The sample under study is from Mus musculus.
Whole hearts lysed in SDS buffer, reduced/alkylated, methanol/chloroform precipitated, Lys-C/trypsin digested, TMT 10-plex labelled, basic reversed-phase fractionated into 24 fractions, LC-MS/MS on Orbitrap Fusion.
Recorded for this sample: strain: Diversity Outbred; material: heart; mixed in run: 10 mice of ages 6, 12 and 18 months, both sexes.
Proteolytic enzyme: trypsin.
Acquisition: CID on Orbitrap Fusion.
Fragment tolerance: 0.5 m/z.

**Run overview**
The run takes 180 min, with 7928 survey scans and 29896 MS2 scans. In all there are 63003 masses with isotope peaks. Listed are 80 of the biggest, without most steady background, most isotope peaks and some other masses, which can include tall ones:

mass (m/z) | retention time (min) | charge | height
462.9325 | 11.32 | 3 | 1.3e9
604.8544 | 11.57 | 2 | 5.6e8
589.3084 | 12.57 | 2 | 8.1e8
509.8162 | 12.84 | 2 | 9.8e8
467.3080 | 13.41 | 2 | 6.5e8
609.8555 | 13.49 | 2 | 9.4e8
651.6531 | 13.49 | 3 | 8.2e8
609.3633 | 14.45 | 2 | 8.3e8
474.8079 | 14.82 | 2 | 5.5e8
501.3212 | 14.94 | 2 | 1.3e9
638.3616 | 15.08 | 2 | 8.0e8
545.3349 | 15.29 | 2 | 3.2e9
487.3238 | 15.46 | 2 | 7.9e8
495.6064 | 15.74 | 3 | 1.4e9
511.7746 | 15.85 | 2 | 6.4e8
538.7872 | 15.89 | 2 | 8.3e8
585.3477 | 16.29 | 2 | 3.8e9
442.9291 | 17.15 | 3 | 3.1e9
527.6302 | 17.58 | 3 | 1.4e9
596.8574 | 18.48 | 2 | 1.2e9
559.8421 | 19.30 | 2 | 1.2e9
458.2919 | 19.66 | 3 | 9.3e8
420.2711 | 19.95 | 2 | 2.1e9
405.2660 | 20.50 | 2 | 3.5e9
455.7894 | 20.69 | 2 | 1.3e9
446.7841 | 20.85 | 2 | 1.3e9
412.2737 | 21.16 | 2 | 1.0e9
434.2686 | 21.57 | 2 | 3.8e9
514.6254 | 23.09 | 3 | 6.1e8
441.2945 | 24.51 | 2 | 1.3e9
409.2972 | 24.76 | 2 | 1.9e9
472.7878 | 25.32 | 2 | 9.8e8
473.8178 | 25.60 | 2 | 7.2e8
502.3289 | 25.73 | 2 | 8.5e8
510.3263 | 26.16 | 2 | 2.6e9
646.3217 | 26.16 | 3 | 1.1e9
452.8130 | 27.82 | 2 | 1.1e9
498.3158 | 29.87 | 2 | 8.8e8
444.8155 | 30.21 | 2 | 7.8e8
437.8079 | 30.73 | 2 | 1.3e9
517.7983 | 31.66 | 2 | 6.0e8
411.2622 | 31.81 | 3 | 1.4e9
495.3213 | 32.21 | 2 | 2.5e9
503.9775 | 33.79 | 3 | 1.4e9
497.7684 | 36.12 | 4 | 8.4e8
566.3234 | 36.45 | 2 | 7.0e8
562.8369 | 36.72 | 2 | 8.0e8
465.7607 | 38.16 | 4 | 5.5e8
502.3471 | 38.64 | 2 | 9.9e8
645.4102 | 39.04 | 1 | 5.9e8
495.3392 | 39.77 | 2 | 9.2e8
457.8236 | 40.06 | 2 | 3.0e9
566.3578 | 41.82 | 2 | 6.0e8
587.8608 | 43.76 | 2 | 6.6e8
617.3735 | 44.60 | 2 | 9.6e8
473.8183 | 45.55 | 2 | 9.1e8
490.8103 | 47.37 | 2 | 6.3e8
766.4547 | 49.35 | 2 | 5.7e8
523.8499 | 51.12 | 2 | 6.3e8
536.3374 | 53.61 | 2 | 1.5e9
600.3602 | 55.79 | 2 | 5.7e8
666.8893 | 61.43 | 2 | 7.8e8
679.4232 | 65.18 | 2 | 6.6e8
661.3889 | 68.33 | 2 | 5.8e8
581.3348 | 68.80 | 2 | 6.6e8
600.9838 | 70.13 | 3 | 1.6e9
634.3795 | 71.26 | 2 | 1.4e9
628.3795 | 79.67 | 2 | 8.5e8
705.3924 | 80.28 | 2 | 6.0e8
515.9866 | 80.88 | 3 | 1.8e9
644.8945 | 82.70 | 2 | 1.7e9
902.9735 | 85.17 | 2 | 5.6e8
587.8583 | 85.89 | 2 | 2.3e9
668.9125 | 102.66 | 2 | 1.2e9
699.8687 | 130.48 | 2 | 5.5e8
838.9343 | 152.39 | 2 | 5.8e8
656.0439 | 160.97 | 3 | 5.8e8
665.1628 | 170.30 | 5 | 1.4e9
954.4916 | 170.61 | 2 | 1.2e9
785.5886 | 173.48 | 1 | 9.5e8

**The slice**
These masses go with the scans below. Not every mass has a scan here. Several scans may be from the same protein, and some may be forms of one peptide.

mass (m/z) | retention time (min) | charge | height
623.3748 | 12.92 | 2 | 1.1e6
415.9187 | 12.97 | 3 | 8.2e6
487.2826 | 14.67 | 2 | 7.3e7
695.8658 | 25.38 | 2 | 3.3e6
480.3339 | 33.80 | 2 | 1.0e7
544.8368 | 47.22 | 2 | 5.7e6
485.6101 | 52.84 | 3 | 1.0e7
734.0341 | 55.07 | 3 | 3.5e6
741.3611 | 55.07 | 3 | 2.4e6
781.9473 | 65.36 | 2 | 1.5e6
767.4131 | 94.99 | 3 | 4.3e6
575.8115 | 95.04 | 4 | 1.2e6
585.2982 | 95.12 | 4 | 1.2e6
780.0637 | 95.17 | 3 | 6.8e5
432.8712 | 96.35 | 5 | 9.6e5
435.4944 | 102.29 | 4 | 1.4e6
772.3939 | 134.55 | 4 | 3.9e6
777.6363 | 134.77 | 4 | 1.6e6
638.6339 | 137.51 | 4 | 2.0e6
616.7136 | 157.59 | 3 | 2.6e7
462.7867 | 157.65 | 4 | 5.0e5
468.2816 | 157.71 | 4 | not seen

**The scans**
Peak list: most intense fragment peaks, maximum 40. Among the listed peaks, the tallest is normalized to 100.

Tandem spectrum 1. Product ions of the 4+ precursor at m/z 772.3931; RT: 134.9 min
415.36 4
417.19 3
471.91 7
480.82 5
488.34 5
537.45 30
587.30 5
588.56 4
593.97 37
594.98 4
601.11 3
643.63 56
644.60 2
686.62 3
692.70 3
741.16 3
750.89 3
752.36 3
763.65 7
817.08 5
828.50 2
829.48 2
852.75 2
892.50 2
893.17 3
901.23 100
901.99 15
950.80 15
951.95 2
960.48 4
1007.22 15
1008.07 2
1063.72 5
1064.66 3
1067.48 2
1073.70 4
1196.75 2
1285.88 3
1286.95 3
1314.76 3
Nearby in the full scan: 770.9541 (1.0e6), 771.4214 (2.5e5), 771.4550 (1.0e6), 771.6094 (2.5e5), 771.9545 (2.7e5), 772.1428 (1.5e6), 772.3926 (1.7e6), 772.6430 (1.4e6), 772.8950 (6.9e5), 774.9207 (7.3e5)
Proposed peptides:
* [+229.1629]-EDGTQSLIIVPASPSDSGEWTVVAQNR with an M+1 precursor (0.90)
Source protein: Titin (Ttn, A2ASS6)
Ions assigned: 417.19 y3, 488.34 y4, 537.45 b8++, 587.30 y5, 593.97 b9++, 643.63 b10++, 686.62 y6, 817.08 y15++, 852.75 y16++, 901.23 y17++, 950.80 y18++, 960.48 b7, 1007.22 y19++, 1063.72 y20++, 1073.70 b8, 1285.88 b10, 1286.95 b10 M+1

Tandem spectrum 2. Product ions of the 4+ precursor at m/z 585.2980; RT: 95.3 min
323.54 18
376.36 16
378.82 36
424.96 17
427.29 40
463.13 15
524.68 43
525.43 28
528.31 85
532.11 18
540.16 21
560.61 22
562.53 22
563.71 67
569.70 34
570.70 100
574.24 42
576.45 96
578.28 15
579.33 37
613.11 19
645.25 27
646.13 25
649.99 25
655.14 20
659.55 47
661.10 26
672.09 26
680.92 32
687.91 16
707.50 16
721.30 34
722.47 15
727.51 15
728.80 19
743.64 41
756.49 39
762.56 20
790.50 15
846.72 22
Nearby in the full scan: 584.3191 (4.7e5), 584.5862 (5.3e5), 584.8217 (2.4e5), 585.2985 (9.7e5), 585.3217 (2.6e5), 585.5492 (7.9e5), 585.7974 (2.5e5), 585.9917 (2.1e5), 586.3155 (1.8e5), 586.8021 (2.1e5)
Proposed peptides:
* [+229.1629]-TQTTTMATGPEVPPPWK[+229.1629] and a calcium ion in place of two protons (+37.947 Da), position not fixed by the fragments (0.90)
Source protein: Titin (Ttn, A2ASS6)
Ions assigned: 376.36 y1, 378.82 y4++, 524.68 b8-H2O++, 560.61 b3 or y7++, 562.53 y2, 659.55 y3, 687.91 y10++, 743.64 b12++, 756.49 y4, 762.56 b5

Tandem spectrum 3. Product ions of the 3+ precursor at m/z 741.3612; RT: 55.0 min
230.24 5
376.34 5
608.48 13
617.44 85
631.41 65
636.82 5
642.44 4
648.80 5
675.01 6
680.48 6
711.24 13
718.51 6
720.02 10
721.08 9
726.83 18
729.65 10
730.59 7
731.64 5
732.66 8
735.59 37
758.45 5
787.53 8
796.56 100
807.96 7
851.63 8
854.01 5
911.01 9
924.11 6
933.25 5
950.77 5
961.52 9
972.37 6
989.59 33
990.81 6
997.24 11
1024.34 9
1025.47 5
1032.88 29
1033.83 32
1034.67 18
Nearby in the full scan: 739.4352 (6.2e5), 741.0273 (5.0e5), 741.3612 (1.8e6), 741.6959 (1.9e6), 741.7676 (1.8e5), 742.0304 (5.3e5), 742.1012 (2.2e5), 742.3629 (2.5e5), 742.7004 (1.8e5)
Proposed peptides: unassigned

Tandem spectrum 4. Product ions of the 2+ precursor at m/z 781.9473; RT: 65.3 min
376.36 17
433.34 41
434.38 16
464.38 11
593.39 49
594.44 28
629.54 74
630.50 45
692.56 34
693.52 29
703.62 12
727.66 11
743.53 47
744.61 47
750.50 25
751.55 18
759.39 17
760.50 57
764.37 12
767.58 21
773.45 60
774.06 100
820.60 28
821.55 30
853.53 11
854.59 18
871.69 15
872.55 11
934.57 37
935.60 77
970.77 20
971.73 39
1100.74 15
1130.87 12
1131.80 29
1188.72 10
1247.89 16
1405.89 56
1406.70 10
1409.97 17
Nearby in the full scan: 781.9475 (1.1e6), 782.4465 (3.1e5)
Proposed peptides:
* [+229.1629]-SFEVQNPVGK[+229.1629] (0.99)
Source protein: Titin (Ttn, A2ASS6)
Ions assigned: 376.36 y1, 433.34 y2, 434.38 y2 M+1, 464.38 b2, 593.39 b3, 629.54 y4, 692.56 b4, 743.53 y5, 820.60 b5, 854.59 y6-NH3, 871.69 y6, 872.55 y6 M+1, 934.57 b6, 970.77 y7

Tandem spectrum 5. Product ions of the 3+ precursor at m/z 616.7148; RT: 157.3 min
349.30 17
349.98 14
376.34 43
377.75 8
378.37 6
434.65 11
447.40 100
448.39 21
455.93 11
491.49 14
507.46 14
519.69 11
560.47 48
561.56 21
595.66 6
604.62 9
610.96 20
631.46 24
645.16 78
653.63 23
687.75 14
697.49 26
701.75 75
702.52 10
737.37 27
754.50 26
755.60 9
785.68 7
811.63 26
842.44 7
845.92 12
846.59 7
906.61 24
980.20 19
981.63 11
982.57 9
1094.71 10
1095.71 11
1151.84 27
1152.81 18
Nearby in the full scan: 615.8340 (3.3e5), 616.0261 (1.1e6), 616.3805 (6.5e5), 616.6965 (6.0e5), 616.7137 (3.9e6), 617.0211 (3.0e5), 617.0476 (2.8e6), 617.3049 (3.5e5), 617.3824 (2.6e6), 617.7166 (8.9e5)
Proposed peptides:
* [+229.1629]-IEPLEVALGHLAK[+229.1629] (0.99)
Source protein: Titin (Ttn, A2ASS6)
Ions assigned: 349.30 y4++, 376.34 y1, 377.75 y5++, 434.65 y6++, 447.40 y2, 448.39 y2 M+1, 455.93 b6++, 491.49 b7++, 519.69 y8++, 560.47 y3, 561.56 y3 M+1, 610.96 precursor-H2O+++, 631.46 y10-H2O++, 645.16 b10++, 697.49 y4, 701.75 b11++, 754.50 y5, 755.60 y5 M+1, 811.63 b5, 981.63 b7, 982.57 b7 M+1, 1094.71 b8, 1151.84 b9, 1152.81 b9 M+1

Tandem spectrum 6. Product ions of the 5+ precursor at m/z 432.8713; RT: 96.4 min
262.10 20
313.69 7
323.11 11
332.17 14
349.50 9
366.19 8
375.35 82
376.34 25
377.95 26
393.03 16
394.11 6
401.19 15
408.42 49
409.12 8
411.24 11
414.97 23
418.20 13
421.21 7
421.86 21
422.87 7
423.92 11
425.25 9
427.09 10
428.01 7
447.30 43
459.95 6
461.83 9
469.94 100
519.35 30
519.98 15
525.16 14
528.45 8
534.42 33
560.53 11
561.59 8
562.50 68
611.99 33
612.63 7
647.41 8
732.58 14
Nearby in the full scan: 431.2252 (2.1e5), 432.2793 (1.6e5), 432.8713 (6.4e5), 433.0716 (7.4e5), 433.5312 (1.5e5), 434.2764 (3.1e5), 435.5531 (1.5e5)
Compared with scan 5, this peptide measures about 312.20 Da heavier. Recurring here: scan 5's y2, y3, y4++, y5++ and y8++. Moved by the same mass, divided by the ion's charge: that scan's b6++ to 611.99 (b8++ here), b7++ to 647.41 (b9++ here).
Proposed peptides:
* [+229.1629]-RRIEPLEVALGHLAK[+229.1629] (0.99)
Source protein: Titin (Ttn, A2ASS6)
Ions assigned: 313.69 y7+++, 349.50 y4++, 375.35 b7+++, 377.95 y5++, 393.03 b4++, 408.42 b8+++, 447.30 y2, 459.95 y11+++, 469.94 y7++ or b10+++, 519.35 y8++, 560.53 y3, 562.50 b7++, 611.99 b8++, 647.41 b9++, 732.58 b11++

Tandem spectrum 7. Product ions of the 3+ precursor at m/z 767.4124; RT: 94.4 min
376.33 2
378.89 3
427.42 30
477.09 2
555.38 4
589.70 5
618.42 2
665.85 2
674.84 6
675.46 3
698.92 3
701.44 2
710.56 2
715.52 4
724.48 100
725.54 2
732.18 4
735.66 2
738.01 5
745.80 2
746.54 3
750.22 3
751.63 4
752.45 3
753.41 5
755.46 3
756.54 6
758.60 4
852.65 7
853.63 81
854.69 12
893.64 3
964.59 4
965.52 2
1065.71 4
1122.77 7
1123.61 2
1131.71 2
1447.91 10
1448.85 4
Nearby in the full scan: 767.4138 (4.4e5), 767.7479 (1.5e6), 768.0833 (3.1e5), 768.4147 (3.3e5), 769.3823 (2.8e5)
Compared with scan 2, the neutral mass is about 37.95 Da lighter. Recurring here: scan 2's y1, y4 and y4++. Moved by the same mass, divided by the ion's charge: scan 2's b12++ to 724.48.
Proposed peptides:
* [+229.1629]-TQTTTMATGPEVPPPWK[+229.1629] (0.99)
Source protein: Titin (Ttn, A2ASS6)
Ions assigned: 376.33 y1, 378.89 y4++, 427.42 y5++, 715.52 b12-H2O++, 724.48 b12++, 756.54 y4, 853.63 y5, 854.69 y5 M+1, 893.64 b6, 964.59 b7, 965.52 b7 M+1, 1065.71 b8, 1122.77 b9, 1123.61 b9 M+1, 1447.91 b12, 1448.85 b12 M+1

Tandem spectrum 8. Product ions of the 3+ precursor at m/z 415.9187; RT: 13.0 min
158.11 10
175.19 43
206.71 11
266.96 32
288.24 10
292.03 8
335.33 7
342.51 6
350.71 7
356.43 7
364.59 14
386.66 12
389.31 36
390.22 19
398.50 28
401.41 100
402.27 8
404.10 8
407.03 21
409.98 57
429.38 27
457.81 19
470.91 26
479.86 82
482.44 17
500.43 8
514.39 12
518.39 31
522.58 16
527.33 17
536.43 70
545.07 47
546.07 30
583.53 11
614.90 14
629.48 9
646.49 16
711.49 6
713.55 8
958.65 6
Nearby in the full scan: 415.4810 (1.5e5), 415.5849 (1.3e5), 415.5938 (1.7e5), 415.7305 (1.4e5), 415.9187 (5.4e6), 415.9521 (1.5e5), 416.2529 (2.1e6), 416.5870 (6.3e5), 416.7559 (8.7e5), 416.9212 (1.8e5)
Proposed peptides:
* [+229.1629]-RITQETIR (0.99)
Source protein: Titin (Ttn, A2ASS6)
Ions assigned: 158.11 y1-NH3, 175.19 y1, 288.24 y2, 389.31 y3, 409.98 precursor-H2O+++, 429.38 b5++, 470.91 b6-H2O++, 479.86 b6++, 482.44 b2-NH3, 518.39 y4, 527.33 b7-H2O++, 536.43 b7++, 583.53 b3-NH3, 646.49 y5, 711.49 b4-NH3, 958.65 b6

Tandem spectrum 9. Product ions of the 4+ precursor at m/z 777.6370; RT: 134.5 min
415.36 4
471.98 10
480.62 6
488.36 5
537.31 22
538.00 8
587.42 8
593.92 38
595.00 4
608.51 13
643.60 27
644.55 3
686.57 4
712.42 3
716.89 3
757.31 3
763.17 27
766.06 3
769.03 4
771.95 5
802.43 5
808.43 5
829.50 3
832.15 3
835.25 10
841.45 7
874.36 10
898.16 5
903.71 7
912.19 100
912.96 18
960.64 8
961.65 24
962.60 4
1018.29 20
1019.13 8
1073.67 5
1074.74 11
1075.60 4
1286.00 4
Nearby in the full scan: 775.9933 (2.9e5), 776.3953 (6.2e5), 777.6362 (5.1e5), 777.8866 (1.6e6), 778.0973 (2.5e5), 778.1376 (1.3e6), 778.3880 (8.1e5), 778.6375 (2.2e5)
Proposed peptides:
* [+229.1629]-EDGTQSLIIVPASPSDSGEWTVVAQNR and a sodium ion in place of a proton (+21.982 Da), position not fixed by the fragments (0.40)
* another sequence or form (0.60)
Source protein: Titin (Ttn, A2ASS6), if the peptide is right
Ions assigned: 488.36 y4, 537.31 b8++, 587.42 y5, 593.92 b9++, 643.60 b10++, 686.57 y6, 829.50 b6-H2O, 912.19 y17++, 960.64 b7, 961.65 y18++, 1018.29 y19++, 1073.67 b8, 1074.74 y20++

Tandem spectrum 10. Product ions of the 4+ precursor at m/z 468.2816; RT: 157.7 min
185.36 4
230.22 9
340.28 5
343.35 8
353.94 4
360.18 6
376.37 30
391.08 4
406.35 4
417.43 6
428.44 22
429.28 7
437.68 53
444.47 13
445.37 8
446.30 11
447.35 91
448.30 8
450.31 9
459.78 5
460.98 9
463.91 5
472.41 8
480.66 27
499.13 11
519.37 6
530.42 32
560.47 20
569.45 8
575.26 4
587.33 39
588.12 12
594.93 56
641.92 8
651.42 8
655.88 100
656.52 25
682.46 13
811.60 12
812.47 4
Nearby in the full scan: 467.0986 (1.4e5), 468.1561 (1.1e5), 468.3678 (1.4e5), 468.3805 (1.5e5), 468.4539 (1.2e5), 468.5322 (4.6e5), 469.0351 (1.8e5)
Proposed peptides: unassigned

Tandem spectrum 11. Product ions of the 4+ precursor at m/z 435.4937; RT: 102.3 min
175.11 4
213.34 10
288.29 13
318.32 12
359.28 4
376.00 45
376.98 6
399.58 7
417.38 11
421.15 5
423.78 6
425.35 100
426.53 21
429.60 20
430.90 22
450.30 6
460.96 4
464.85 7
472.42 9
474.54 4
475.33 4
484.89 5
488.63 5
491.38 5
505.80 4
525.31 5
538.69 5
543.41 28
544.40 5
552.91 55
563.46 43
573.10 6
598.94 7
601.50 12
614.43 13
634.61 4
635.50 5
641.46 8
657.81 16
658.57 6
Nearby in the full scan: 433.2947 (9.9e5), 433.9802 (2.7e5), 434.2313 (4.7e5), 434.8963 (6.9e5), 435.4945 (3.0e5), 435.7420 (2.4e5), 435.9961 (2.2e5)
Proposed peptides:
* [+229.1629]-EIAAPELEPLHLR plus a sodium ion in place of a proton (+21.982 Da), site not determined (0.90)
Source protein: Titin (Ttn, A2ASS6)
Ions assigned: 175.11 y1, 213.34 y3++, 288.29 y2, 318.32 y5++, 359.28 b1, 376.00 y9+++, 425.35 y3, 426.53 y3 M+1, 450.30 y7++, 472.42 b2, 543.41 b3, 544.40 b3 M+1, 552.91 b8++, 563.46 y9++, 598.94 y10++, 601.50 b9++, 614.43 b4, 634.61 y11++, 635.50 y5, 657.81 b10++

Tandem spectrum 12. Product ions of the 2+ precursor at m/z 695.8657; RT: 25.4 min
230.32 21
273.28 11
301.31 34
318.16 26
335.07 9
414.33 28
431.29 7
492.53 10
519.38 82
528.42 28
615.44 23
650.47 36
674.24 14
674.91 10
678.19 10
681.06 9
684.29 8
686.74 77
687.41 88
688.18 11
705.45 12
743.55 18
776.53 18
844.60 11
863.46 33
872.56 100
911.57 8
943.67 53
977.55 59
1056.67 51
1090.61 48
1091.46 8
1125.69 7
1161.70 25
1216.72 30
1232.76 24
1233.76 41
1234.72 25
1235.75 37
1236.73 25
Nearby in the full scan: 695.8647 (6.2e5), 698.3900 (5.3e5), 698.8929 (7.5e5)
Proposed peptides:
* [+229.1629]-ALNSAGEAIC[+57.0215]R (0.99)
Source protein: a variant or close relative of Titin (Ttn, A2ASS6)
Ions assigned: 273.28 a1, 301.31 b1, 318.16 y2-NH3, 414.33 b2, 431.29 y3-NH3, 519.38 y4, 528.42 b3, 615.44 b4, 686.74 precursor-H2O++, 705.45 y6, 743.55 b6, 776.53 y7, 844.60 a7, 863.46 y8, 872.56 b7, 943.67 b8, 977.55 y9, 1056.67 b9, 1090.61 y10, 1091.46 y10 M+1, 1216.72 b10

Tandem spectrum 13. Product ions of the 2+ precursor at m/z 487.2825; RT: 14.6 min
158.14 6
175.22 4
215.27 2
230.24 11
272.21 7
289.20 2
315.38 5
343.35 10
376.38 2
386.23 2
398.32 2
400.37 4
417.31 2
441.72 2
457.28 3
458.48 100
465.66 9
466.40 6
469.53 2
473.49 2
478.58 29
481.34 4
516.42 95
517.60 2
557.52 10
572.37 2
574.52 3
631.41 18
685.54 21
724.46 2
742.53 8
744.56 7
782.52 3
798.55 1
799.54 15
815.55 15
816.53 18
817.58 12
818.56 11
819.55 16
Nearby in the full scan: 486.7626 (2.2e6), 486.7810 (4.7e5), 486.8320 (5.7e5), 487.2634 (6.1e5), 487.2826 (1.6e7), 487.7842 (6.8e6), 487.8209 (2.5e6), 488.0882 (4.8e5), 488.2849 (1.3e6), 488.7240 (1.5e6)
Proposed peptides:
* [+229.1629]-IDVQGGR (0.99)
Source protein: Titin (Ttn, A2ASS6)
Ions assigned: 158.14 y1-NH3, 175.22 y1, 272.21 y3-NH3, 315.38 a1, 343.35 b1, 400.37 y4-NH3, 417.31 y4, 458.48 b2, 478.58 precursor-H2O++, 516.42 y5, 517.60 y5 M+1, 557.52 b3, 631.41 y6, 685.54 b4, 724.46 b5-H2O, 742.53 b5, 782.52 b6-NH3, 799.54 b6

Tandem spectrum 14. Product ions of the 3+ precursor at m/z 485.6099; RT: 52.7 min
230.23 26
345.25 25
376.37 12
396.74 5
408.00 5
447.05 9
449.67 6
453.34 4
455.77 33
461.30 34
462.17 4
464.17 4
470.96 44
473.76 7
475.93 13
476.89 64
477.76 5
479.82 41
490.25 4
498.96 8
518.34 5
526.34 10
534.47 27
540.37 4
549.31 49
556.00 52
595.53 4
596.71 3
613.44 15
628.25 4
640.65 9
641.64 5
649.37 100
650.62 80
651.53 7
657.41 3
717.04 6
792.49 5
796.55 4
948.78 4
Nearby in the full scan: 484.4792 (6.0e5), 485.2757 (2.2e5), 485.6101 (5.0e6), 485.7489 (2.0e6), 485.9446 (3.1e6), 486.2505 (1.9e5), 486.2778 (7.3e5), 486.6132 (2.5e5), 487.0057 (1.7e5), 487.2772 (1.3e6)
Proposed peptides:
* [+229.1629]-DVNVIEGTK[+229.1629] with a sodium ion in place of a proton (+21.982 Da); the site is not settled (0.90)
Source protein: Titin (Ttn, A2ASS6)
Ions assigned: 345.25 b1, 376.37 y1, 449.67 y6++, 461.30 b6++, 479.82 precursor-H2O+++, 534.47 y3, 556.00 y8++, 657.41 b4

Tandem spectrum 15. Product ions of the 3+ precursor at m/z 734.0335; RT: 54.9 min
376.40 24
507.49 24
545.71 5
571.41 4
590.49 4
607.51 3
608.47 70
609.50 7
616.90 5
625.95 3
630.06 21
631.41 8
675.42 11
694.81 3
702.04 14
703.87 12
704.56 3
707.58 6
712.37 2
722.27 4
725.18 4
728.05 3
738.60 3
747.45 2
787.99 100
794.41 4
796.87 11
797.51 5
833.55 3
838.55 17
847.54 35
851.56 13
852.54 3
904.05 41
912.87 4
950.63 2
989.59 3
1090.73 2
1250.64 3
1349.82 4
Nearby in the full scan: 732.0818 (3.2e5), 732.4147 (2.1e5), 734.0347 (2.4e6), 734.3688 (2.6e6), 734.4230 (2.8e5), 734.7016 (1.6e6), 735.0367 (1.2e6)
Proposed peptides:
* [+229.1629]-ATNDVGSDTC[+57.0215]VGSVTMK[+229.1629] (0.99)
Source protein: Titin (Ttn, A2ASS6)
Ions assigned: 376.40 y1, 507.49 y2, 590.49 y3-H2O, 608.47 y3, 609.50 y3 M+1, 616.90 b10-H2O++, 625.95 b10++, 631.41 b4, 675.42 b11++, 703.87 b12++, 738.60 b13-H2O++, 747.45 b13++, 787.99 b14-H2O++, 794.41 y5, 796.87 b14++, 833.55 y6-H2O, 838.55 b15-H2O++, 847.54 b15++, 851.56 y6, 852.54 y6 M+1, 904.05 b16-H2O++, 989.59 b8, 1090.73 b9, 1250.64 b10, 1349.82 b11

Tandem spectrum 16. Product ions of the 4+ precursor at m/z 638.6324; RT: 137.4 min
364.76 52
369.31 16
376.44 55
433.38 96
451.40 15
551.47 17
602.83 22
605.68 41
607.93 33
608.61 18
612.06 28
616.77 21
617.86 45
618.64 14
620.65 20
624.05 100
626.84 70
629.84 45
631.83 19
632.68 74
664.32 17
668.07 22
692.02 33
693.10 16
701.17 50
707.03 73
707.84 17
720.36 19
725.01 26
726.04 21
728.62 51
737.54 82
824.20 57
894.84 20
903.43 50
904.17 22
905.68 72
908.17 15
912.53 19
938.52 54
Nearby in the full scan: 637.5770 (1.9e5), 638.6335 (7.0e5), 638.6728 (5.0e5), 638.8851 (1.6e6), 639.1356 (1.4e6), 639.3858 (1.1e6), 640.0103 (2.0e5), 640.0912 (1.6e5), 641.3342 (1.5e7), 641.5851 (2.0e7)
Proposed peptides:
* [+229.1629]-APPIEPAPTPIAAPVTAPVVGK[+229.1629] (0.90)
Source protein: Titin (Ttn, A2ASS6)
Ions assigned: 376.44 y1, 433.38 y2, 608.61 b4, 725.01 y13++, 728.62 y5, 737.54 b5, 824.20 y15++, 905.68 b7, 908.17 y17++, 912.53 b17++

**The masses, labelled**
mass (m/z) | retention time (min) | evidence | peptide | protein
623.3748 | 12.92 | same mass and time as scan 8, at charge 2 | [+229.1629]-RITQETIR | Ttn
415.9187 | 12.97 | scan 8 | [+229.1629]-RITQETIR | Ttn
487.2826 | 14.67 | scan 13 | [+229.1629]-IDVQGGR | Ttn
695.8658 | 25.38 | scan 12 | [+229.1629]-ALNSAGEAIC[+57.0215]R | a variant or close relative of Ttn
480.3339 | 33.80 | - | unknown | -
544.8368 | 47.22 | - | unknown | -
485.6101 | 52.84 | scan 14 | [+229.1629]-DVNVIEGTK[+229.1629] plus a sodium ion in place of a proton (+21.982 Da), site not determined | Ttn
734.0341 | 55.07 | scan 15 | [+229.1629]-ATNDVGSDTC[+57.0215]VGSVTMK[+229.1629] | Ttn
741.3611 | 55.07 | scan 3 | unknown | -
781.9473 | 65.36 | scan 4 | [+229.1629]-SFEVQNPVGK[+229.1629] | Ttn
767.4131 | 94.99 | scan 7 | [+229.1629]-TQTTTMATGPEVPPPWK[+229.1629] | Ttn
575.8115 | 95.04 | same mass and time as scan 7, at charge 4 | [+229.1629]-TQTTTMATGPEVPPPWK[+229.1629] | Ttn
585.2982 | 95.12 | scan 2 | [+229.1629]-TQTTTMATGPEVPPPWK[+229.1629] and a calcium ion in place of two protons (+37.947 Da), position not fixed by the fragments | Ttn
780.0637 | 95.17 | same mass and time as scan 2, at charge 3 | [+229.1629]-TQTTTMATGPEVPPPWK[+229.1629] plus a calcium ion in place of two protons (+37.947 Da), site not determined | Ttn
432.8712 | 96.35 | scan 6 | [+229.1629]-RRIEPLEVALGHLAK[+229.1629] | Ttn
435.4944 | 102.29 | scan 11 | [+229.1629]-EIAAPELEPLHLR with a sodium ion in place of a proton (+21.982 Da); the site is not settled | Ttn
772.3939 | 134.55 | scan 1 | [+229.1629]-EDGTQSLIIVPASPSDSGEWTVVAQNR with an M+1 precursor | Ttn
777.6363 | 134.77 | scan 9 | [+229.1629]-EDGTQSLIIVPASPSDSGEWTVVAQNR, carrying a sodium ion in place of a proton (+21.982 Da) at an undetermined site (only a guess) | Ttn, if the peptide is right
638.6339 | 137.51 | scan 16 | [+229.1629]-APPIEPAPTPIAAPVTAPVVGK[+229.1629] | Ttn
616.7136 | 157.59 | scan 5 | [+229.1629]-IEPLEVALGHLAK[+229.1629] | Ttn
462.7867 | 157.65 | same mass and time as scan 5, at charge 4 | [+229.1629]-IEPLEVALGHLAK[+229.1629] | Ttn
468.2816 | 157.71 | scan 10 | unknown | -

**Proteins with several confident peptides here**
- Scans 1, 2, 4, 5, 6, 7, 8, 11, 12, 13, 14, 15 and 16: 12 peptides of Titin (Ttn, A2ASS6) or of its close relatives. Scan 9 may belong here too.